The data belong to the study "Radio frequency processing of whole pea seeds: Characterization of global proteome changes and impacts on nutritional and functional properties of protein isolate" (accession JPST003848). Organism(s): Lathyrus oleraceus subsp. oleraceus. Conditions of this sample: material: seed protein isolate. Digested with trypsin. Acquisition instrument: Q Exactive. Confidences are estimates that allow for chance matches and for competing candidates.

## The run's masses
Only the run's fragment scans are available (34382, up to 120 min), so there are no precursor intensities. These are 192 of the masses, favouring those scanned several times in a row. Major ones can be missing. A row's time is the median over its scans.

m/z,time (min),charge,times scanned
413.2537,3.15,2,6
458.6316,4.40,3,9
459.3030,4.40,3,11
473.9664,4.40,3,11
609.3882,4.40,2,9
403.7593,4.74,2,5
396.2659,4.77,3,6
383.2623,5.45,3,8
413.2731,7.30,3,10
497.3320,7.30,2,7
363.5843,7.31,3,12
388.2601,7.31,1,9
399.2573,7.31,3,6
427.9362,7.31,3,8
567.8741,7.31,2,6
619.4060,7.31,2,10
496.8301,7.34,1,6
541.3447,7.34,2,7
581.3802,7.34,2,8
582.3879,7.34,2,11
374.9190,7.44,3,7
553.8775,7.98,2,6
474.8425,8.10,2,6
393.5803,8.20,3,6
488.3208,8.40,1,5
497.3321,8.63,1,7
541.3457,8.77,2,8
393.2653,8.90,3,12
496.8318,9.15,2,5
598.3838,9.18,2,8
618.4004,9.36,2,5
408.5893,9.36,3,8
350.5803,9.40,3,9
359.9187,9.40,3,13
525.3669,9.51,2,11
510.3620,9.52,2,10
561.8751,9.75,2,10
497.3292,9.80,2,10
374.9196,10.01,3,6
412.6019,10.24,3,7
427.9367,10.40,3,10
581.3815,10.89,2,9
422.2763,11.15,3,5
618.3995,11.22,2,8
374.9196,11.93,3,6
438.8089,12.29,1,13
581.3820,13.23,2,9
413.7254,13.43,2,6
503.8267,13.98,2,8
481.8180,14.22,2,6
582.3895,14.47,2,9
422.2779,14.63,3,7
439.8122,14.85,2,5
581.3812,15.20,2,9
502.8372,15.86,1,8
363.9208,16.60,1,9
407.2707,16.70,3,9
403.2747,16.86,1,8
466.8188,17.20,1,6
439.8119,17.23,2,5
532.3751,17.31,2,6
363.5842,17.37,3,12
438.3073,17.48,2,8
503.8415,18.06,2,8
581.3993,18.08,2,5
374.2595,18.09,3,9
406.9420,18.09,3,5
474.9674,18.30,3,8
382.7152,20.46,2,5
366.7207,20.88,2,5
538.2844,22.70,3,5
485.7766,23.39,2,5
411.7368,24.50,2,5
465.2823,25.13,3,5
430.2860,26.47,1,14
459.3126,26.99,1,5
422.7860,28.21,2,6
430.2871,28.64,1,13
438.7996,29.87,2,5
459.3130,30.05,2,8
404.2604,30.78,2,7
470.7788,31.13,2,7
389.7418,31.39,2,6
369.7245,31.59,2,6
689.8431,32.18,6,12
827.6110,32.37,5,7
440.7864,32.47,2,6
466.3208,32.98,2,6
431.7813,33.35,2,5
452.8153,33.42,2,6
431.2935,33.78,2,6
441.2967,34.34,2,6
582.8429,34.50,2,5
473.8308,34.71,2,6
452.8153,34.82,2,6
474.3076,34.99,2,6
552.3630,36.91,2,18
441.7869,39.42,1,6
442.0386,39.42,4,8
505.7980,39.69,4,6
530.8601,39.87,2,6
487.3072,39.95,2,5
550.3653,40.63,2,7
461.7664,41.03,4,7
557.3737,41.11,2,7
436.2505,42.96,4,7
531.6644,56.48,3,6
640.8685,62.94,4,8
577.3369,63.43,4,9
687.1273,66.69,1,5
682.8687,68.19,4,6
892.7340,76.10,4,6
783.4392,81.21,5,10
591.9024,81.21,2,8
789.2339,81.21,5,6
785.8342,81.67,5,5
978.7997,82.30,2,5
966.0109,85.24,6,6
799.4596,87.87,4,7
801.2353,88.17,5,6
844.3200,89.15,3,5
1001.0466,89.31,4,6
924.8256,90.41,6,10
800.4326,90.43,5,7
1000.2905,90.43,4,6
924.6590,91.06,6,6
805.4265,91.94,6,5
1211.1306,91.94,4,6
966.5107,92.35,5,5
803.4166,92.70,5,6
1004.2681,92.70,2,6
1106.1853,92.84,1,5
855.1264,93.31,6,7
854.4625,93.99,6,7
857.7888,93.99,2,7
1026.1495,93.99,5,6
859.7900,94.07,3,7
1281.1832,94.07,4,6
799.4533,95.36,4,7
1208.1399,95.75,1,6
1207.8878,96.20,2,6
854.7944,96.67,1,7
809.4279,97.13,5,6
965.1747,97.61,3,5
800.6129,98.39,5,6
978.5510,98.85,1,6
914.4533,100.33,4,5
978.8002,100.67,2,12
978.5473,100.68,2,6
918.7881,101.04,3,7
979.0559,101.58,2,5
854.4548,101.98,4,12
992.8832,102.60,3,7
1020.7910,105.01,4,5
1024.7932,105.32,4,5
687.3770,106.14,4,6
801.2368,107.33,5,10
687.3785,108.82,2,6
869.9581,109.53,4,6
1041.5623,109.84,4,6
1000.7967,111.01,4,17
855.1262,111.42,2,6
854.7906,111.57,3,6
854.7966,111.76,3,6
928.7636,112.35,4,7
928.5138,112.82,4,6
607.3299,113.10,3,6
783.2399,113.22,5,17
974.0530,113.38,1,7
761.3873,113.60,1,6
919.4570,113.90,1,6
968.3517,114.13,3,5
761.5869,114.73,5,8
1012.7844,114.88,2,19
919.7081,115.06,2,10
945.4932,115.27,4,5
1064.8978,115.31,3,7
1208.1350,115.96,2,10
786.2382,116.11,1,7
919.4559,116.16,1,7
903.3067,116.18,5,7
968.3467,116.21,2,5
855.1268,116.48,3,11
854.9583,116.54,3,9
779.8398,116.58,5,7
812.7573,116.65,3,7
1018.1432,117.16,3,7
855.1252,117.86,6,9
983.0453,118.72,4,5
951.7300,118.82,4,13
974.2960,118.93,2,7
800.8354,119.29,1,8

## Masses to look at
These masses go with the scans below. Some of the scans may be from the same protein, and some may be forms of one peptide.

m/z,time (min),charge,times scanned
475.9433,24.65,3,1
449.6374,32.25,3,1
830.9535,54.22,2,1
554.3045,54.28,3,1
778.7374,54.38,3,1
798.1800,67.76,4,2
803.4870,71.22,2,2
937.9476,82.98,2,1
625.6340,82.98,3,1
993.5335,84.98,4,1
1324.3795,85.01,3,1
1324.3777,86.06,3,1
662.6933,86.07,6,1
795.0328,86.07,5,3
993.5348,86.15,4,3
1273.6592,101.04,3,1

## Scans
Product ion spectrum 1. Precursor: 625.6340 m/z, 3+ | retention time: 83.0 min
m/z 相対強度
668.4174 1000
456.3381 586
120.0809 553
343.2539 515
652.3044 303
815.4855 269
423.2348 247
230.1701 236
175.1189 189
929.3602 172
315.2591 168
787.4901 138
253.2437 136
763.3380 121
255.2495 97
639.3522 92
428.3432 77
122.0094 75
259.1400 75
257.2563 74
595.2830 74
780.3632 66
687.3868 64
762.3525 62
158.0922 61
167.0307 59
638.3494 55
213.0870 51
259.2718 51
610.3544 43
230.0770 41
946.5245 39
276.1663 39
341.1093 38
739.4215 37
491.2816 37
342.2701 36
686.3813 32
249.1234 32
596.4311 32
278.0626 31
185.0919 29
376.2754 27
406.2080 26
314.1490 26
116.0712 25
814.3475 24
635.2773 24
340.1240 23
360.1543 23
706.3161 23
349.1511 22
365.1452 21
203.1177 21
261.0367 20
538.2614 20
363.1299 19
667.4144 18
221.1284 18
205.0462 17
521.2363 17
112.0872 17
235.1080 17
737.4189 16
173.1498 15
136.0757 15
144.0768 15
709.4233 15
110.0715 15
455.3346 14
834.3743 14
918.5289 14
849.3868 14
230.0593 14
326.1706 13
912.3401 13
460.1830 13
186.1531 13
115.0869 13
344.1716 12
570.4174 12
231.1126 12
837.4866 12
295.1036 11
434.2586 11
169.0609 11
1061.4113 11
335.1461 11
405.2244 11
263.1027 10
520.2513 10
Sequence: [+229.1629]-IIPDFMC[+45.9877]QGGDFTR
P(correct): 0.90
Other possibilities: nothing close
Protein: Peptidyl-prolyl cis-trans isomerase (KIW84_030269, A0A9D5ATP2)
Explained peaks:
175.1189 y1
276.1663 y2
423.2348 y3
538.2614 y4
595.2830 y5
652.3044 y6
780.3632 y7
929.3602 y8
343.2539 b1
456.3381 b2
668.4174 b4
815.4855 b5
946.5245 b6
158.0922 y1-NH3
259.1400 y2-NH3
405.2244 y3-H2O
406.2080 y3-NH3
203.1177 y3-H2O(2+)
520.2513 y4-H2O
521.2363 y4-NH3
635.2773 y6-NH3
762.3525 y7-H2O
763.3380 y7-NH3
912.3401 y8-NH3
315.2591 a1
428.3432 a2
787.4901 a5
918.5289 a6
185.0919 int(PD-CO)
213.0870 int(PD)
221.1284 int(FT-CO)
230.0770 int(GGD)
231.1126 int(FT-H2O)
235.1080 int(DF-CO)
249.1234 int(FT)
263.1027 int(DF)
278.0626 int(C[+45.9877]Q)
326.1706 int(IPD)
360.1543 int(PDF)
112.0872 imm R-NH3
120.0809 imm F
230.1701 cleaved tag

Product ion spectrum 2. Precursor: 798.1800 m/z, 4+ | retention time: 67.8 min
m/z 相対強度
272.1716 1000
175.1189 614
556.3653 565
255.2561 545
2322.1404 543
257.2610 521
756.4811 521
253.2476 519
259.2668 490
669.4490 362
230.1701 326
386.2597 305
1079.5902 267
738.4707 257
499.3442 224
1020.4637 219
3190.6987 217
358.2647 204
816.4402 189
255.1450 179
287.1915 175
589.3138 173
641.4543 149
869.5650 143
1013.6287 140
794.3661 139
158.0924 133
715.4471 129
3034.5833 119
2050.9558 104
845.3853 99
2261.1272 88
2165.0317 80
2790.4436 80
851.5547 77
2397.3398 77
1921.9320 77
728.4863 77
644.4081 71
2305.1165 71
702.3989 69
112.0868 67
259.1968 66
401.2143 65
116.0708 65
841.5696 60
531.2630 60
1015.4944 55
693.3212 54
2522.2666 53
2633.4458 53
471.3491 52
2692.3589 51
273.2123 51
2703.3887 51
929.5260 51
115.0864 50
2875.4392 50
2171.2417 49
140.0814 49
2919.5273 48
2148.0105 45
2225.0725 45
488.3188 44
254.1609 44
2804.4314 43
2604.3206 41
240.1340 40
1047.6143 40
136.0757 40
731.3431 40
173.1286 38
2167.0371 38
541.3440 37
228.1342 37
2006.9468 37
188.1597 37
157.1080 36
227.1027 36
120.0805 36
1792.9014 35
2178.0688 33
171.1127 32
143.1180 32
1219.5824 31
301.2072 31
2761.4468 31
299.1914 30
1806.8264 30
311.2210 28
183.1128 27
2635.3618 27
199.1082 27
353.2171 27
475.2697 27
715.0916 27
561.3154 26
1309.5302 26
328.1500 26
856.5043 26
Sequence: (tmt)-IPAGHPVAISASSNLNLVGFGINAENNQR
P(correct): 0.55
Other possibilities: other, probability 0.45
Protein: a variant or close relative of Convicilin (cvc, Q9M3X6), if the peptide is right
Explained peaks:
175.1189 y1
531.2630 y4
731.3431 y6
845.3853 y7
1015.4944 y9
1219.5824 y11
353.2171 b5(2+)
157.1080 y1-H2O
158.0924 y1-NH3
2604.3206 y25-H2O
1079.5902 b20-NH3(2+)
112.0868 imm R-NH3
120.0805 imm F
230.1701 cleaved tag

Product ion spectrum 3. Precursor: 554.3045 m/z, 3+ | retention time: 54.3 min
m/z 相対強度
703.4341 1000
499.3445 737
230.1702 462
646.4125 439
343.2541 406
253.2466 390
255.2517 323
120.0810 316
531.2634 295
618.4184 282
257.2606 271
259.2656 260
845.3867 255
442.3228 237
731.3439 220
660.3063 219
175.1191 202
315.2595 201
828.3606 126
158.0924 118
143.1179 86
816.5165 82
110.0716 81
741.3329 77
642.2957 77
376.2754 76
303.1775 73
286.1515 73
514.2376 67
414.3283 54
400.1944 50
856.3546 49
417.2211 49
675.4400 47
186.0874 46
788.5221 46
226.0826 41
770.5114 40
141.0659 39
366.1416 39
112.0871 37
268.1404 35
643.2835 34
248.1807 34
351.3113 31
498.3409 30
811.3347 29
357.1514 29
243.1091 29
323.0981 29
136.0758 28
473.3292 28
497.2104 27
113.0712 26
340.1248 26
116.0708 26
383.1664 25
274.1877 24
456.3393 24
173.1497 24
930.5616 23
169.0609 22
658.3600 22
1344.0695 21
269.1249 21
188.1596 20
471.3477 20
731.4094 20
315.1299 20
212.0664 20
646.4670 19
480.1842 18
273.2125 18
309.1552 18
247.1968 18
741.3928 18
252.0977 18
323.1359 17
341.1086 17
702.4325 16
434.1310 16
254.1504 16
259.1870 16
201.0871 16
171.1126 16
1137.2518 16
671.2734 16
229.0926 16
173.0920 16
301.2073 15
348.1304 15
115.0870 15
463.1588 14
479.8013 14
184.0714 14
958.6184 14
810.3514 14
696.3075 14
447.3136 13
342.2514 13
Sequence: (tmt)-LVGFGINAENNQR
P(correct): 0.99
Other possibilities: nothing close
Protein: a variant or close relative of Convicilin (cvc, Q9M3X6)
Explained peaks:
175.1191 y1
303.1775 y2
417.2211 y3
531.2634 y4
660.3063 y5
731.3439 y6
845.3867 y7
343.2541 b1
442.3228 b2
499.3445 b3
646.4125 b4
703.4341 b5
816.5165 b6
930.5616 b7
158.0924 y1-NH3
286.1515 y2-NH3
400.1944 y3-NH3
514.2376 y4-NH3
642.2957 y5-H2O
643.2835 y5-NH3
828.3606 y7-NH3
315.2595 a1
414.3283 a2
471.3477 a3
618.4184 a4
675.4400 a5
788.5221 a6
143.1179 int(GI-CO)
171.1126 int(GI)
173.0920 int(AE-CO)
186.0874 int(NA)
201.0871 int(AE)
229.0926 int(NN)
243.1091 int(NQ)
315.1299 int(NAE)
357.1514 int(NNQ)
112.0871 imm R-NH3
120.0810 imm F
230.1702 cleaved tag

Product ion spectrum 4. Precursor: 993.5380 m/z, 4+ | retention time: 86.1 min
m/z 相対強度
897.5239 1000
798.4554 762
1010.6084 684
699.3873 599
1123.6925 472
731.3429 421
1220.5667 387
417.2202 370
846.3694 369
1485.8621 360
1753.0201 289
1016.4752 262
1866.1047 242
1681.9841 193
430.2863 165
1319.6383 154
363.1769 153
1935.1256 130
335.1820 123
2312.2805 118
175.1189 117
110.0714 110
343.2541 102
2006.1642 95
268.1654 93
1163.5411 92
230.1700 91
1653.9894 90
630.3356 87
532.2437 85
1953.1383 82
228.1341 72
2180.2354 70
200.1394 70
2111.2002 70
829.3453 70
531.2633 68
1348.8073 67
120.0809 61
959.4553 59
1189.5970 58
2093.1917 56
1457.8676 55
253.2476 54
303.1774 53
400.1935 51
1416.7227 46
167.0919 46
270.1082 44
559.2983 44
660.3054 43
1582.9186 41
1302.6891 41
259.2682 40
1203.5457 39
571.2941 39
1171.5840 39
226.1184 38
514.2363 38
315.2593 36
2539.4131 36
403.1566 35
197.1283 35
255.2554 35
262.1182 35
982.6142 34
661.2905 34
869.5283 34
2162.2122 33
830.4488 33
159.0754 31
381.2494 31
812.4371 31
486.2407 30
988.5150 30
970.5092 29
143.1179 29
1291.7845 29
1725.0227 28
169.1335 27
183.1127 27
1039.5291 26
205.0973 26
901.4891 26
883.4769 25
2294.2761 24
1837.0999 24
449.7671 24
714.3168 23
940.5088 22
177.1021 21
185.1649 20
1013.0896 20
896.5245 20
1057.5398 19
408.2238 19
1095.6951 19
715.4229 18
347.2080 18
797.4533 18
Compared with scan 3, the neutral mass is about 2310.23 Da heavier. Recurring here: scan 3's b1, y1, y2, y3, y4, y5 and y6.
Sequence: (tmt)-LSPGDVVIIPAGHPVAISASSNLNLVGFGIN(deam)AENNQR
P(correct): 0.98
Other possibilities: nothing close
Protein: a variant or close relative of Convicilin (cvc, Q9M3X6)
Explained peaks:
175.1189 y1
303.1774 y2
417.2202 y3
531.2633 y4
660.3054 y5
731.3429 y6
846.3694 y7
959.4553 y8
1016.4752 y9
1163.5411 y10
1220.5667 y11
1319.6383 y12
343.2541 b1
430.2863 b2
699.3873 b5
798.4554 b6
897.5239 b7
1010.6084 b8
1123.6925 b9
1291.7845 b11
1348.8073 b12
1485.8621 b13
1582.9186 b14
1681.9841 b15
1753.0201 b16
1866.1047 b17
1953.1383 b18
2111.2002 b20
2312.2805 b22
2539.4131 b24
400.1935 y3-NH3
514.2363 y4-NH3
714.3168 y6-NH3
829.3453 y7-NH3
1203.5457 y11-NH3
1935.1256 b18-H2O
2006.1642 b19-H2O
2093.1917 b20-H2O
2180.2354 b21-H2O
2294.2761 b22-H2O
315.2593 a1
869.5283 a7
982.6142 a8
1095.6951 a9
1457.8676 a13
1653.9894 a15
1725.0227 a16
159.0754 int(SA)
169.1335 int(PV-CO)
177.1021 int(GF-CO)
197.1283 int(PV)
200.1394 int(NL-CO)
205.0973 int(GF)
226.1184 int(PAG)
228.1341 int(NL)
262.1182 int(GFG)
268.1654 int(PVA)
270.1082 int(PGD)
363.1769 int(PAGH)
381.2494 int(PVAI)
559.2983 int(PAGHPV)
110.0714 imm H
120.0809 imm F
230.1700 cleaved tag

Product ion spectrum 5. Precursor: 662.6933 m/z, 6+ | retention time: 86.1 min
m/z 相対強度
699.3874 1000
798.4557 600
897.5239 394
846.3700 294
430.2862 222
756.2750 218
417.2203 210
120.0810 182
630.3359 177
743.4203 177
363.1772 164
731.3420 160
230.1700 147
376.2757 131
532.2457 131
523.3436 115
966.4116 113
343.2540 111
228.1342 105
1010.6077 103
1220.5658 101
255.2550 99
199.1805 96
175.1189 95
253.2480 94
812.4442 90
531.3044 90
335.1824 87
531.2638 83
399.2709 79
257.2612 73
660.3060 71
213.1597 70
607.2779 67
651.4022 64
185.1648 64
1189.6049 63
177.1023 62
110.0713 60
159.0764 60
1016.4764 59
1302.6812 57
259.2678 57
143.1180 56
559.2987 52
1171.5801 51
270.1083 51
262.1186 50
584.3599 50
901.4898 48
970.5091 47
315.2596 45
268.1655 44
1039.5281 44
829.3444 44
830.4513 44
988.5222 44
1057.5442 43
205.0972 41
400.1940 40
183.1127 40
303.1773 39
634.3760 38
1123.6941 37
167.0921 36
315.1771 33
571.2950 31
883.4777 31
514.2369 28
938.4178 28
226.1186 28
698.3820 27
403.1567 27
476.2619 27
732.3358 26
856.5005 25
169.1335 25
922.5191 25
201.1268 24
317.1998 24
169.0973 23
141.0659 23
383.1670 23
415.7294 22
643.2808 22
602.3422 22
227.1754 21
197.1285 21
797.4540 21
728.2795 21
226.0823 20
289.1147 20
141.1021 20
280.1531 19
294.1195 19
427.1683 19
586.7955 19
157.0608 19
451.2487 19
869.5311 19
Same neutral mass as scan 4, in a different charge state and at about the same time. Recurring here: that scan's y2, y3, y4, y5, y6, y7, y9 and y11.
Sequence: (tmt)-LSPGDVVIIPAGHPVAISASSNLNLVGFGIN(deam)AENNQR
P(correct): 0.95
Other possibilities: nothing close
Protein: a variant or close relative of Convicilin (cvc, Q9M3X6)
Explained peaks:
175.1189 y1
303.1773 y2
417.2203 y3
531.2638 y4
660.3060 y5
731.3420 y6
846.3700 y7
1016.4764 y9
1220.5658 y11
343.2540 b1
430.2862 b2
584.3599 b4
699.3874 b5
798.4557 b6
897.5239 b7
1010.6077 b8
1123.6941 b9
400.1940 y3-NH3
514.2369 y4-NH3
643.2808 y5-NH3
829.3444 y7-NH3
315.2596 a1
869.5311 a7
141.0659 int(SA-H2O)
141.1021 int(PA-CO)
159.0764 int(SA)
169.0973 int(PA)
169.1335 int(PV-CO)
177.1023 int(GF-CO)
185.1648 int(VI-CO)
197.1285 int(PV)
199.1805 int(II-CO)
205.0972 int(GF)
213.1597 int(VI)
226.1186 int(PAG)
227.1754 int(II)
228.1342 int(NL)
262.1186 int(GFG)
268.1655 int(PVA)
270.1083 int(PGD)
289.1147 int(SSN)
363.1772 int(PAGH)
559.2987 int(PAGHPV)
110.0713 imm H
120.0810 imm F
230.1700 cleaved tag

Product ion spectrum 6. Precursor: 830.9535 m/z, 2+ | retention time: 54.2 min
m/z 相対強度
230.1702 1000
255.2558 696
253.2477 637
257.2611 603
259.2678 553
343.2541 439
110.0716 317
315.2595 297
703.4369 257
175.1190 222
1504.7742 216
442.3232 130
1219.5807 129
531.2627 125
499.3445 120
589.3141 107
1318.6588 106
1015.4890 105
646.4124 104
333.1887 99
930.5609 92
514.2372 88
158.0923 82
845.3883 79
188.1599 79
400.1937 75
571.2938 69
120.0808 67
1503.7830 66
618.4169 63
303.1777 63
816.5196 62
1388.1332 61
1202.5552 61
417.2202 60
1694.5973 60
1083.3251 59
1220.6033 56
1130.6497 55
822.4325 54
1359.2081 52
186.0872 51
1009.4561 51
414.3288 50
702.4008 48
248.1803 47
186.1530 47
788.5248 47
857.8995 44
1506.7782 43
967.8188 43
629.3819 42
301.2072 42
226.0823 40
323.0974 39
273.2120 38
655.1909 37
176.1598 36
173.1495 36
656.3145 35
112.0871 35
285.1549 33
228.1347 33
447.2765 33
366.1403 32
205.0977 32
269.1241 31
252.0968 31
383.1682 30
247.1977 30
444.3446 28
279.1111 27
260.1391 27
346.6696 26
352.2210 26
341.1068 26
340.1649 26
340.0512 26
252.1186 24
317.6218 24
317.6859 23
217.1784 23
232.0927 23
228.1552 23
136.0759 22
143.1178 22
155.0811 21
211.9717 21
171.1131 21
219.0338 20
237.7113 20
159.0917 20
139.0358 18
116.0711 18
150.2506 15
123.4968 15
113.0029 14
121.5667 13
Same neutral mass as scan 3, at another charge and at about the same time. Recurring here: that scan's b5, b6, b7, y1, y2, y3, y4 and y7.
Sequence: (tmt)-LVGFGINAENNQR
P(correct): 0.99
Other possibilities: nothing close
Protein: a variant or close relative of Convicilin (cvc, Q9M3X6)
Explained peaks:
175.1190 y1
303.1777 y2
417.2202 y3
531.2627 y4
845.3883 y7
1015.4890 y9
1219.5807 y11
1318.6588 y12
343.2541 b1
442.3232 b2
499.3445 b3
646.4124 b4
703.4369 b5
816.5196 b6
930.5609 b7
1130.6497 b9
158.0923 y1-NH3
400.1937 y3-NH3
514.2372 y4-NH3
1202.5552 y11-NH3
315.2595 a1
414.3288 a2
618.4169 a4
788.5248 a6
822.4325 precursor-NH3(2+)
285.1549 int(GIN)
112.0871 imm R-NH3
120.0808 imm F
230.1702 cleaved tag

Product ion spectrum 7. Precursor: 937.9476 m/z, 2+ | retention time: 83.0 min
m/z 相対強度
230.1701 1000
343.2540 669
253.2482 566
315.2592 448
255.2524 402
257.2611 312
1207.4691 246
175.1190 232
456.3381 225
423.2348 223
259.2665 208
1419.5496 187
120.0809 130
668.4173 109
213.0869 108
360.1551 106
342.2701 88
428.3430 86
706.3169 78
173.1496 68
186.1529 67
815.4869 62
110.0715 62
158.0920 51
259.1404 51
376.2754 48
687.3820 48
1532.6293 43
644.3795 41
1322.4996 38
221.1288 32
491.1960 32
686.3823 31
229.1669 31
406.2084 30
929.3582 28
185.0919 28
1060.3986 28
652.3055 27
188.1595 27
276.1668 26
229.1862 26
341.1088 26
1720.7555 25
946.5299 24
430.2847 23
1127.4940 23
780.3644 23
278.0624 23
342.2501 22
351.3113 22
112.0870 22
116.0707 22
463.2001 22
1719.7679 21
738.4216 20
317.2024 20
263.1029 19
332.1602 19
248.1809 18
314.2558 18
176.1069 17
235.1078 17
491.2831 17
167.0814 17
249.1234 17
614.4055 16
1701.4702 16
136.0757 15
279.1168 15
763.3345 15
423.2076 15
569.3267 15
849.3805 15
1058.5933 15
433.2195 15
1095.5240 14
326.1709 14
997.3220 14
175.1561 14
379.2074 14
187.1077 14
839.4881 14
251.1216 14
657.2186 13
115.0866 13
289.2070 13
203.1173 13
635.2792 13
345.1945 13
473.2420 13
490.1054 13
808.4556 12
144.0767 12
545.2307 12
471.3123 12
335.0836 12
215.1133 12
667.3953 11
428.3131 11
Same neutral mass as scan 1, in a different charge state and at about the same time. The peaks in common include that scan's b5, b6, y1, y2, y3, y6, y7 and y8.
Sequence: [+229.1629]-IIPDFMC[+45.9877]QGGDFTR
P(correct): 0.90
Other possibilities: nothing close
Protein: Peptidyl-prolyl cis-trans isomerase (KIW84_030269, A0A9D5ATP2)
Explained peaks:
175.1190 y1
276.1668 y2
423.2348 y3
652.3055 y6
780.3644 y7
929.3582 y8
1060.3986 y9
1207.4691 y10
1322.4996 y11
1419.5496 y12
1532.6293 y13
343.2540 b1
456.3381 b2
668.4173 b4
815.4869 b5
946.5299 b6
1095.5240 b7
158.0920 y1-NH3
259.1404 y2-NH3
406.2084 y3-NH3
635.2792 y6-NH3
763.3345 y7-NH3
315.2592 a1
428.3430 a2
185.0919 int(PD-CO)
213.0869 int(PD)
221.1288 int(FT-CO)
235.1078 int(DF-CO)
249.1234 int(FT)
251.1216 int(FM-CO)
263.1029 int(DF)
278.0624 int(C[+45.9877]Q)
279.1168 int(FM)
326.1709 int(IPD)
335.0836 int(C[+45.9877]QG)
360.1551 int(PDF)
473.2420 int(IPDF)
491.1960 int(PDFM)
112.0870 imm R-NH3
120.0809 imm F
230.1701 cleaved tag

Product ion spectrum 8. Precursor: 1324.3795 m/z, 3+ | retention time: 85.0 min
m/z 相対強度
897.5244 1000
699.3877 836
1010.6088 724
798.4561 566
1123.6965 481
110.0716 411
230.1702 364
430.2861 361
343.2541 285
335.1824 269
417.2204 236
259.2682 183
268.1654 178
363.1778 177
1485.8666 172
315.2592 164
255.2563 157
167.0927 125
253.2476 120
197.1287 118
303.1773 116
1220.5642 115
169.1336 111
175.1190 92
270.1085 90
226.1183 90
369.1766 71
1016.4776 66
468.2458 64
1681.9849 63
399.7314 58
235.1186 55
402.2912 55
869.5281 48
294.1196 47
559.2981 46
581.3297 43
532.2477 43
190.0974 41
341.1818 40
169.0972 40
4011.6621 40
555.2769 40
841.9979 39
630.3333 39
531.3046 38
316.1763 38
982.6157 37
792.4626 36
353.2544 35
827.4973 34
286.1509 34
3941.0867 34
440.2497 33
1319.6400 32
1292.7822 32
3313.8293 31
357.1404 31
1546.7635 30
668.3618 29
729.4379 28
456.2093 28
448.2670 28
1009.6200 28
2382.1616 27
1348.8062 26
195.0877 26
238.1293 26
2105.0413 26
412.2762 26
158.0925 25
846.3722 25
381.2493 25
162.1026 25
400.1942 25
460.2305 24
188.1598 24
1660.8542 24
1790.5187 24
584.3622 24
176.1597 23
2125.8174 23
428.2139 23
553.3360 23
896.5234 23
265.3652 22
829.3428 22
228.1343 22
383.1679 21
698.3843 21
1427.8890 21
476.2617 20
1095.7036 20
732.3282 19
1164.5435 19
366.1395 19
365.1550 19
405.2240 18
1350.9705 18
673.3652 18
Same neutral mass as scan 5, in a different charge state. A modification may sit on another residue here, which would move the fragments between the two sites. Recurring here: scan 5's b8, b9, y1, y2, y3, y7, y9 and y11.
Sequence: (tmt)-LSPGDVVIIPAGHPVAISASSNLNLVGFGINAEN(deam)NQR
P(correct): 0.98
Other possibilities: nothing close
Protein: a variant or close relative of Convicilin (cvc, Q9M3X6)
Explained peaks:
175.1190 y1
303.1773 y2
417.2204 y3
532.2477 y4
732.3282 y6
846.3722 y7
1016.4776 y9
1220.5642 y11
1319.6400 y12
1546.7635 y14
343.2541 b1
430.2861 b2
584.3622 b4
699.3877 b5
798.4561 b6
897.5244 b7
1010.6088 b8
1123.6965 b9
1348.8062 b12
1485.8666 b13
1681.9849 b15
158.0925 y1-NH3
286.1509 y2-NH3
400.1942 y3-NH3
829.3428 y7-NH3
412.2762 b2-H2O
315.2592 a1
402.2912 a2
869.5281 a7
982.6157 a8
1095.7036 a9
167.0927 int(GH-CO)
169.0972 int(PA)
169.1336 int(PV-CO)
195.0877 int(GH)
197.1287 int(PV)
226.1183 int(PAG)
228.1343 int(NL)
235.1186 int(HP)
268.1654 int(PVA)
270.1085 int(PGD)
357.1404 int(SPGD)
363.1778 int(PAGH)
369.1766 int(PGDV)
381.2493 int(PVAI)
405.2240 int(HPVA)
428.2139 int(INAE)
460.2305 int(PAGHP)
468.2458 int(PGDVV)
559.2981 int(PAGHPV)
581.3297 int(PGDVVI)
110.0716 imm H
230.1702 cleaved tag

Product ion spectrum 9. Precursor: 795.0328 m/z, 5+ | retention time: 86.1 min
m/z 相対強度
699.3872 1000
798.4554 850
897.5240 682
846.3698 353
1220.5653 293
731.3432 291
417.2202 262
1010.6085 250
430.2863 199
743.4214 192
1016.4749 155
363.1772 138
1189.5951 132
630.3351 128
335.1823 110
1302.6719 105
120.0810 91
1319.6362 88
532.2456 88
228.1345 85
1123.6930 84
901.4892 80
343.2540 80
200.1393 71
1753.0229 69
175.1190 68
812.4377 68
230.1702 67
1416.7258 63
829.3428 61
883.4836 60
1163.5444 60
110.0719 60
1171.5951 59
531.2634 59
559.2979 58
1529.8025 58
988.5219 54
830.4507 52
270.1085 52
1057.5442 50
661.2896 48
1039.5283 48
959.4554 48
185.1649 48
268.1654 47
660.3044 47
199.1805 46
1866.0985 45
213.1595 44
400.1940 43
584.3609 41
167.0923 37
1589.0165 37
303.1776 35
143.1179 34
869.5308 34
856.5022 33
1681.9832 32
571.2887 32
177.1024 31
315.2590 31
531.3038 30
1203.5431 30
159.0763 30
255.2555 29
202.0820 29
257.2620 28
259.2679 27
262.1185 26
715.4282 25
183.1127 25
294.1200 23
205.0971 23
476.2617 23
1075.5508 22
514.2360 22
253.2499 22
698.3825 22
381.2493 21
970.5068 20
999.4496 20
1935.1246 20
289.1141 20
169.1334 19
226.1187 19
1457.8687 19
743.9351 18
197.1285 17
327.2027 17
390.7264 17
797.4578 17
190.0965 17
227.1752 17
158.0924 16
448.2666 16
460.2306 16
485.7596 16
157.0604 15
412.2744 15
The same neutral mass as scan 4, in a different charge state and at about the same time. Recurring here: scan 4's y5, y6, y7, y8, y9, y10, y11 and y12.
Sequence: (tmt)-LSPGDVVIIPAGHPVAISASSNLNLVGFGIN(deam)AENNQR
P(correct): 0.95
Other possibilities: (tmt)-LSPGDVVIIPAGHPVAISASSNLNLVGFGINAEN(deam)NQR, probability 0.05
Protein: a variant or close relative of Convicilin (cvc, Q9M3X6)
Explained peaks (best match):
175.1190 y1
303.1776 y2
417.2202 y3
531.2634 y4
660.3044 y5
731.3432 y6
846.3698 y7
959.4554 y8
1016.4749 y9
1163.5444 y10
1220.5653 y11
1319.6362 y12
343.2540 b1
430.2863 b2
584.3609 b4
699.3872 b5
798.4554 b6
897.5240 b7
1010.6085 b8
1123.6930 b9
1681.9832 b15
1753.0229 b16
1866.0985 b17
158.0924 y1-NH3
400.1940 y3-NH3
514.2360 y4-NH3
829.3428 y7-NH3
999.4496 y9-NH3
1203.5431 y11-NH3
412.2744 b2-H2O
1935.1246 b18-H2O
315.2590 a1
869.5308 a7
159.0763 int(SA)
169.1334 int(PV-CO)
177.1024 int(GF-CO)
185.1649 int(VI-CO)
197.1285 int(PV)
199.1805 int(II-CO)
200.1393 int(NL-CO)
202.0820 int(SN)
205.0971 int(GF)
213.1595 int(VI)
226.1187 int(PAG)
227.1752 int(II)
228.1345 int(NL)
262.1185 int(GFG)
268.1654 int(PVA)
270.1085 int(PGD)
289.1141 int(SSN)
327.2027 int(NLV)
363.1772 int(PAGH)
381.2493 int(PVAI)
460.2306 int(PAGHP)
559.2979 int(PAGHPV)
110.0719 imm H
120.0810 imm F
230.1702 cleaved tag

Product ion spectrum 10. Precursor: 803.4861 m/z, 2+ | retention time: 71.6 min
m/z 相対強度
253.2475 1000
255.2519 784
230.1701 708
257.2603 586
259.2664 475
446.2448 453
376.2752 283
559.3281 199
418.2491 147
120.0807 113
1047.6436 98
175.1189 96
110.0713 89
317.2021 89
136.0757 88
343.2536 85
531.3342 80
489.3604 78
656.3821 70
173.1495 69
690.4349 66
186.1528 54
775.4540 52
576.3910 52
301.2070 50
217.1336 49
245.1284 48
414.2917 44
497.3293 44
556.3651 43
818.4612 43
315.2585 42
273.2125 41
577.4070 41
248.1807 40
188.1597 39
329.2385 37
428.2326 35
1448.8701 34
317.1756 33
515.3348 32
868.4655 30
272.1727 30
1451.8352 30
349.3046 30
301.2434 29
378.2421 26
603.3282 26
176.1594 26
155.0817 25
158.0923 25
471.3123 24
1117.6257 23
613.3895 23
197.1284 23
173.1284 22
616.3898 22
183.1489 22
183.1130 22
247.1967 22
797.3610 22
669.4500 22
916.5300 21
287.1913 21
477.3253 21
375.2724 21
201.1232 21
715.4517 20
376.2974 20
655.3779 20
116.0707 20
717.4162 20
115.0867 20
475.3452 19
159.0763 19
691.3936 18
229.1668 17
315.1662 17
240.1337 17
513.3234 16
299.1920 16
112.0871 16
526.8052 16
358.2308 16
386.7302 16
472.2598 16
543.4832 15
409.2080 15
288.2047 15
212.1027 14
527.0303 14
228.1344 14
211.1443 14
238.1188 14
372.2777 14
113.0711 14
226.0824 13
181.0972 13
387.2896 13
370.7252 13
Sequence: (tmt)-SELPFLNSLK(tmt)
P(correct): 0.99
Other possibilities: nothing close
Protein: V-type proton ATPase subunit a (KIW84_074228, A0A9D4VTH7)
Explained peaks:
376.2752 y1
489.3604 y2
576.3910 y3
690.4349 y4
1047.6436 y7
317.2021 b1
446.2448 b2
559.3281 b3
656.3821 b4
916.5300 b6
428.2326 b2-H2O
418.2491 a2
531.3342 a3
315.1662 int(LNS)
120.0807 imm F
230.1701 cleaved tag

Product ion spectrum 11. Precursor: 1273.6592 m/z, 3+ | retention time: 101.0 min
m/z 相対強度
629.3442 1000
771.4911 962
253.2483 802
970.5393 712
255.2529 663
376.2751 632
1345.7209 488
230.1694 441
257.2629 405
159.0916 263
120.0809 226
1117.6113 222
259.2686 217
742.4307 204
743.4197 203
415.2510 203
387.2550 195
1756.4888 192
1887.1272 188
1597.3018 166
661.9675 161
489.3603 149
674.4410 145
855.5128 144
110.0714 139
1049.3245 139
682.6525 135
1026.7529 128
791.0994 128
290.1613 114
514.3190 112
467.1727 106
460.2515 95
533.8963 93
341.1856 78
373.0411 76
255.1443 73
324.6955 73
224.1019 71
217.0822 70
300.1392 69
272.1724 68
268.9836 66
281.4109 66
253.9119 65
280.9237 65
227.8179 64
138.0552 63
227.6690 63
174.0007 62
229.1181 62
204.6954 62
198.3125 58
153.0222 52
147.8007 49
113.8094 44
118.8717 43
Sequence: [+229.1629]-GQVDLLDFIDWTGVEC[+45.9877]LNQSTTHSLPNAIK[+229.1629]
P(correct): 0.90
Other possibilities: nothing close
Protein: CCHC-type domain-containing protein (KIW84_063955, A0A9D4WBE7)
Explained peaks:
376.2751 y1
489.3603 y2
674.4410 y4
771.4911 y5
415.2510 b2
514.3190 b3
629.3442 b4
742.4307 b5
855.5128 b6
970.5393 b7
1117.6113 b8
1345.7209 b10
387.2550 a2
229.1181 int(DL)
110.0714 imm H
120.0809 imm F
159.0916 imm W
230.1694 cleaved tag

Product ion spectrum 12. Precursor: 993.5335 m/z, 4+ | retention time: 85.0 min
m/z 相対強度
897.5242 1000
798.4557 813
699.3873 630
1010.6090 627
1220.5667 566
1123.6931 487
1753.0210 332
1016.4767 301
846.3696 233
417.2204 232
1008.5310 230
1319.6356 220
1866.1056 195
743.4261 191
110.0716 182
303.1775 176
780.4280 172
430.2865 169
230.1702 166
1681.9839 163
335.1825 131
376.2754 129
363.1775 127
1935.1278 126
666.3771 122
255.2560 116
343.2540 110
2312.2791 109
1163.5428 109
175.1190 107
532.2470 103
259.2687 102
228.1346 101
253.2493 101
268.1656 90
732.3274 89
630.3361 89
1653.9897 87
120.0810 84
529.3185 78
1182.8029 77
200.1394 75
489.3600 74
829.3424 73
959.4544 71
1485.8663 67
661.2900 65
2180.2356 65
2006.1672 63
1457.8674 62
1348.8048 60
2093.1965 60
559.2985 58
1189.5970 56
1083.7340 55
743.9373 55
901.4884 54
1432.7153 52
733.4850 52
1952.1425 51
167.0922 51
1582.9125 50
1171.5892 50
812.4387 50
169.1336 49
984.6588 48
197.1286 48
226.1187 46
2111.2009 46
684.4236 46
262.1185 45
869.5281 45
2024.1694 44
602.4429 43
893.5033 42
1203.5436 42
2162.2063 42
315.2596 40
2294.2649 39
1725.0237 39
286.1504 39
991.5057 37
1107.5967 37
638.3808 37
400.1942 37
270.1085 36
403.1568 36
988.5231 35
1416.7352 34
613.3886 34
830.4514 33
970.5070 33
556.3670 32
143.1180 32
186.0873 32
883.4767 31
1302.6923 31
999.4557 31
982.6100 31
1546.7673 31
The same neutral mass as scan 5, at another charge. A modification may sit on another residue here, which would move the fragments between the two sites. Shared peaks include that scan's b8, b9, y1, y2, y3, y7, y9 and y11.
Sequence: (tmt)-LSPGDVVIIPAGHPVAISASSNLNLVGFGINAEN(deam)NQR
P(correct): 0.98
Other possibilities: nothing close
Protein: a variant or close relative of Convicilin (cvc, Q9M3X6)
Explained peaks:
175.1190 y1
303.1775 y2
417.2204 y3
532.2470 y4
661.2900 y5
732.3274 y6
846.3696 y7
959.4544 y8
1016.4767 y9
1163.5428 y10
1220.5667 y11
1319.6356 y12
1432.7153 y13
1546.7673 y14
343.2540 b1
430.2865 b2
699.3873 b5
798.4557 b6
897.5242 b7
1010.6090 b8
1123.6931 b9
1348.8048 b12
1485.8663 b13
1582.9125 b14
1681.9839 b15
1753.0210 b16
1866.1056 b17
2024.1694 b19
2111.2009 b20
2312.2791 b22
286.1504 y2-NH3
400.1942 y3-NH3
829.3424 y7-NH3
999.4557 y9-NH3
1203.5436 y11-NH3
1935.1278 b18-H2O
2006.1672 b19-H2O
2093.1965 b20-H2O
2180.2356 b21-H2O
2294.2649 b22-H2O
315.2596 a1
869.5281 a7
982.6100 a8
1457.8674 a13
1653.9897 a15
1725.0237 a16
169.1336 int(PV-CO)
186.0873 int(NA)
197.1286 int(PV)
200.1394 int(NL-CO)
226.1187 int(PAG)
228.1346 int(NL)
262.1185 int(GFG)
268.1656 int(PVA)
270.1085 int(PGD)
363.1775 int(PAGH)
559.2985 int(PAGHPV)
110.0716 imm H
120.0810 imm F
230.1702 cleaved tag

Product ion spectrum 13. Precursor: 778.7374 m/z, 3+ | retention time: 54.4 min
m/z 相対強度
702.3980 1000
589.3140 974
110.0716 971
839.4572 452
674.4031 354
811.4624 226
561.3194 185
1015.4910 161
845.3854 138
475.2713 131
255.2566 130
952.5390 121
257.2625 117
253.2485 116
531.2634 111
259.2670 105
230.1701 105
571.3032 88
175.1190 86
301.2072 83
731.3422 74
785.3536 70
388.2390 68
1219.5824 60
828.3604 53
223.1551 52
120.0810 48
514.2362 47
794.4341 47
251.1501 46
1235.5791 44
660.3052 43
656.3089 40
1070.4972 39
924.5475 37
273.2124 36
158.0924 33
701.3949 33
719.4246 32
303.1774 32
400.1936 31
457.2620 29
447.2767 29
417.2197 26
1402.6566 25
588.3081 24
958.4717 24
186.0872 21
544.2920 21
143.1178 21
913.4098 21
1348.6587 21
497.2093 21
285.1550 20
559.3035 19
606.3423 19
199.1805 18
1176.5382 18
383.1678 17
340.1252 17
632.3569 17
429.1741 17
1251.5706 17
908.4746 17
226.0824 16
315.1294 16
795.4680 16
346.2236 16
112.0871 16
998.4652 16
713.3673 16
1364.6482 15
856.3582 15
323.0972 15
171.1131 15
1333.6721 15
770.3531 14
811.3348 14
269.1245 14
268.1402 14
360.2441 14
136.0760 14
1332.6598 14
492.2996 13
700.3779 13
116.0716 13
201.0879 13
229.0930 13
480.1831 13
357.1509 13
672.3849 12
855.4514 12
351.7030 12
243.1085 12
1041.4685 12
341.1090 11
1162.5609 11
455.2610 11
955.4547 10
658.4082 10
Compared with scan 6, the neutral mass is about 673.30 Da heavier. Recurring here: scan 6's y1, y2, y3, y4, y7, y9 and y11.
Sequence: (tmt)-SASSNLNLVGFGINAENNQR
P(correct): 0.95
Other possibilities: nothing close
Protein: a variant or close relative of Convicilin (cvc, Q9M3X6)
Explained peaks:
175.1190 y1
303.1774 y2
417.2197 y3
531.2634 y4
660.3052 y5
731.3422 y6
845.3854 y7
958.4717 y8
1015.4910 y9
1162.5609 y10
1219.5824 y11
388.2390 b2
475.2713 b3
158.0924 y1-NH3
400.1936 y3-NH3
514.2362 y4-NH3
828.3604 y7-NH3
998.4652 y9-NH3
457.2620 b3-H2O
544.2920 b4-H2O
360.2441 a2
447.2767 a3
112.0871 imm R-NH3
120.0810 imm F
230.1701 cleaved tag

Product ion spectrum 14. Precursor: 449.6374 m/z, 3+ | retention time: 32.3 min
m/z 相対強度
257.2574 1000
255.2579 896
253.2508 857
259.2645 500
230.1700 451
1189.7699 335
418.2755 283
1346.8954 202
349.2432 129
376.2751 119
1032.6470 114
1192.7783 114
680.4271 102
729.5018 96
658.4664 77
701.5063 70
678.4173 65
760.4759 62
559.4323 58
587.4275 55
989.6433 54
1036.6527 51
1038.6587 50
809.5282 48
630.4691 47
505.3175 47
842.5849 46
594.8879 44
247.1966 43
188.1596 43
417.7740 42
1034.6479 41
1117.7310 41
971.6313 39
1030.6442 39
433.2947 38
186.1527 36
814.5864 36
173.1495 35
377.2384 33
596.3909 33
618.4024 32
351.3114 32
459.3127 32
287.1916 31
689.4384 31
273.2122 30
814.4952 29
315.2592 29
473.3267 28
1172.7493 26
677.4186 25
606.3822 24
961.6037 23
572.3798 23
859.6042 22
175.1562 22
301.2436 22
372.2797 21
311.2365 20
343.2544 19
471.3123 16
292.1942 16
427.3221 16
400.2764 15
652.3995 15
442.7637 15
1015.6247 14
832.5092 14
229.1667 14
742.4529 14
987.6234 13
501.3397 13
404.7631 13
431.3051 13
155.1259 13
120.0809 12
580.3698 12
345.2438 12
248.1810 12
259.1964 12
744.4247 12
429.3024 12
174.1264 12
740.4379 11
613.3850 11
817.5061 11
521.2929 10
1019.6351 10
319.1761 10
Sequence: unidentified

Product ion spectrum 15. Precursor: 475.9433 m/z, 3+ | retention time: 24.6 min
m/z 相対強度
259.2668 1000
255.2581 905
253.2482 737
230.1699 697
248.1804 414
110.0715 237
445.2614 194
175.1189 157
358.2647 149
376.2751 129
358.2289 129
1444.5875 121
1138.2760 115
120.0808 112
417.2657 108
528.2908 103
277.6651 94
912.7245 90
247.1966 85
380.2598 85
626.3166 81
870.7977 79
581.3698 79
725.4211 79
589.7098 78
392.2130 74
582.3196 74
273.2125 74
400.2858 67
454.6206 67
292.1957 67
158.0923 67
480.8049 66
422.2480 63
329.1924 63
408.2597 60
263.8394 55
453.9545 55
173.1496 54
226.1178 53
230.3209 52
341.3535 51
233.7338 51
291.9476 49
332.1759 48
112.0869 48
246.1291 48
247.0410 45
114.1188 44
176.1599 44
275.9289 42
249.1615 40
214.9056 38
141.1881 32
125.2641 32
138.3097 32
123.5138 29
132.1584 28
Sequence: unknown

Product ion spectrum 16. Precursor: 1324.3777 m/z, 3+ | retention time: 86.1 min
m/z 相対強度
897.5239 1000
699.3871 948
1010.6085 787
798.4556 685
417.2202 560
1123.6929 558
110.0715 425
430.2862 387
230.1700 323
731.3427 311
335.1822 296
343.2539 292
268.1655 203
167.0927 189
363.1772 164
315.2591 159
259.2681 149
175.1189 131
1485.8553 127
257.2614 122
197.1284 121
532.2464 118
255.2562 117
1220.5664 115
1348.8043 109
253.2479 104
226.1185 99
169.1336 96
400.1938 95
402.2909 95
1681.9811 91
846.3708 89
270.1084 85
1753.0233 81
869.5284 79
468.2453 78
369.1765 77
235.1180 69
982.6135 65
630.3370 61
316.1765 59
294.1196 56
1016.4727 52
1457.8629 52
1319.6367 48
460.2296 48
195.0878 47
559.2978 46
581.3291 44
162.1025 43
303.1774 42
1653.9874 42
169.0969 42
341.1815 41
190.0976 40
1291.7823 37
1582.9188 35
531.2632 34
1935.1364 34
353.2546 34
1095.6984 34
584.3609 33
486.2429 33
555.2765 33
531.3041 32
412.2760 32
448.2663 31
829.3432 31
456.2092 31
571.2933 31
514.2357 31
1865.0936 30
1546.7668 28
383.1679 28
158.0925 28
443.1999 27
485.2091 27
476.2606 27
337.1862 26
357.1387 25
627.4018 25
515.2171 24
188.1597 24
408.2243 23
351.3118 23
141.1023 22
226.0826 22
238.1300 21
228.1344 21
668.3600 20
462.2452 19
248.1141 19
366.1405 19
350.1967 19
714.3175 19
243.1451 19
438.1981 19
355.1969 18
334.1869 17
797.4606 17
Same neutral mass as scan 5, in a different charge state and at about the same time. Shared peaks include scan 5's y1, y2, y3, y4, y6, y7, y9 and y11.
Sequence: (tmt)-LSPGDVVIIPAGHPVAISASSNLNLVGFGIN(deam)AENNQR
P(correct): 0.70
Other possibilities: (tmt)-LSPGDVVIIPAGHPVAISASSNLNLVGFGINAEN(deam)NQR, probability 0.25
Protein: a variant or close relative of Convicilin (cvc, Q9M3X6)
Explained peaks (best match):
175.1189 y1
303.1774 y2
417.2202 y3
531.2632 y4
731.3427 y6
846.3708 y7
1016.4727 y9
1220.5664 y11
1319.6367 y12
1546.7668 y14
343.2539 b1
430.2862 b2
584.3609 b4
699.3871 b5
798.4556 b6
897.5239 b7
1010.6085 b8
1123.6929 b9
1291.7823 b11
1348.8043 b12
1485.8553 b13
1582.9188 b14
1681.9811 b15
1753.0233 b16
158.0925 y1-NH3
400.1938 y3-NH3
514.2357 y4-NH3
714.3175 y6-NH3
829.3432 y7-NH3
412.2760 b2-H2O
1935.1364 b18-H2O
315.2591 a1
402.2909 a2
869.5284 a7
982.6135 a8
1095.6984 a9
1457.8629 a13
1653.9874 a15
141.1023 int(PA-CO)
167.0927 int(GH-CO)
169.0969 int(PA)
169.1336 int(PV-CO)
195.0878 int(GH)
197.1284 int(PV)
226.1185 int(PAG)
228.1344 int(NL)
235.1180 int(HP)
268.1655 int(PVA)
270.1084 int(PGD)
334.1869 int(HPV)
357.1387 int(SPGD)
363.1772 int(PAGH)
369.1765 int(PGDV)
460.2296 int(PAGHP)
468.2453 int(PGDVV)
559.2978 int(PAGHPV)
581.3291 int(PGDVVI)
110.0715 imm H
230.1700 cleaved tag

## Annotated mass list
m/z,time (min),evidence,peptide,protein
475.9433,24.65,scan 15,unlabelled,-
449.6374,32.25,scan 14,unlabelled,-
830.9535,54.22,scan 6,(tmt)-LVGFGINAENNQR,a variant or close relative of cvc
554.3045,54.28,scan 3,(tmt)-LVGFGINAENNQR,a variant or close relative of cvc
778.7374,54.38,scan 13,(tmt)-SASSNLNLVGFGINAENNQR,a variant or close relative of cvc
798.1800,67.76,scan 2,(tmt)-IPAGHPVAISASSNLNLVGFGINAENNQR (uncertain),"a variant or close relative of cvc, if the peptide is right"
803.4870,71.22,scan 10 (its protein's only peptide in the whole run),(tmt)-SELPFLNSLK(tmt),V-type proton ATPase subunit a (A0A9D4VTH7) (rests on one peptide)
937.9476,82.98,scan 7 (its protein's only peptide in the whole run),[+229.1629]-IIPDFMC[+45.9877]QGGDFTR,Peptidyl-prolyl cis-trans isomerase (A0A9D5ATP2) (rests on one peptide)
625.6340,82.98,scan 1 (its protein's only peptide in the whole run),[+229.1629]-IIPDFMC[+45.9877]QGGDFTR,Peptidyl-prolyl cis-trans isomerase (A0A9D5ATP2) (rests on one peptide)
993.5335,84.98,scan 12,(tmt)-LSPGDVVIIPAGHPVAISASSNLNLVGFGINAEN(deam)NQR,a variant or close relative of cvc
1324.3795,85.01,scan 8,(tmt)-LSPGDVVIIPAGHPVAISASSNLNLVGFGINAEN(deam)NQR,a variant or close relative of cvc
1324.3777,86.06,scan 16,(tmt)-LSPGDVVIIPAGHPVAISASSNLNLVGFGIN(deam)AENNQR (site uncertain),a variant or close relative of cvc
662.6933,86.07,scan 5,(tmt)-LSPGDVVIIPAGHPVAISASSNLNLVGFGIN(deam)AENNQR,a variant or close relative of cvc
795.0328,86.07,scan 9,(tmt)-LSPGDVVIIPAGHPVAISASSNLNLVGFGIN(deam)AENNQR (site uncertain),a variant or close relative of cvc
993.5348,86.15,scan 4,(tmt)-LSPGDVVIIPAGHPVAISASSNLNLVGFGIN(deam)AENNQR,a variant or close relative of cvc
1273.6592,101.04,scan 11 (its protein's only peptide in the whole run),[+229.1629]-GQVDLLDFIDWTGVEC[+45.9877]LNQSTTHSLPNAIK[+229.1629],CCHC-type domain-containing protein (A0A9D4WBE7) (rests on one peptide)

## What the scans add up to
- Scans 3, 4, 5, 6, 8, 9, 12, 13 and 16: 3 peptides of Convicilin (cvc, Q9M3X6) or of its close relatives. Scan 2 may belong here too.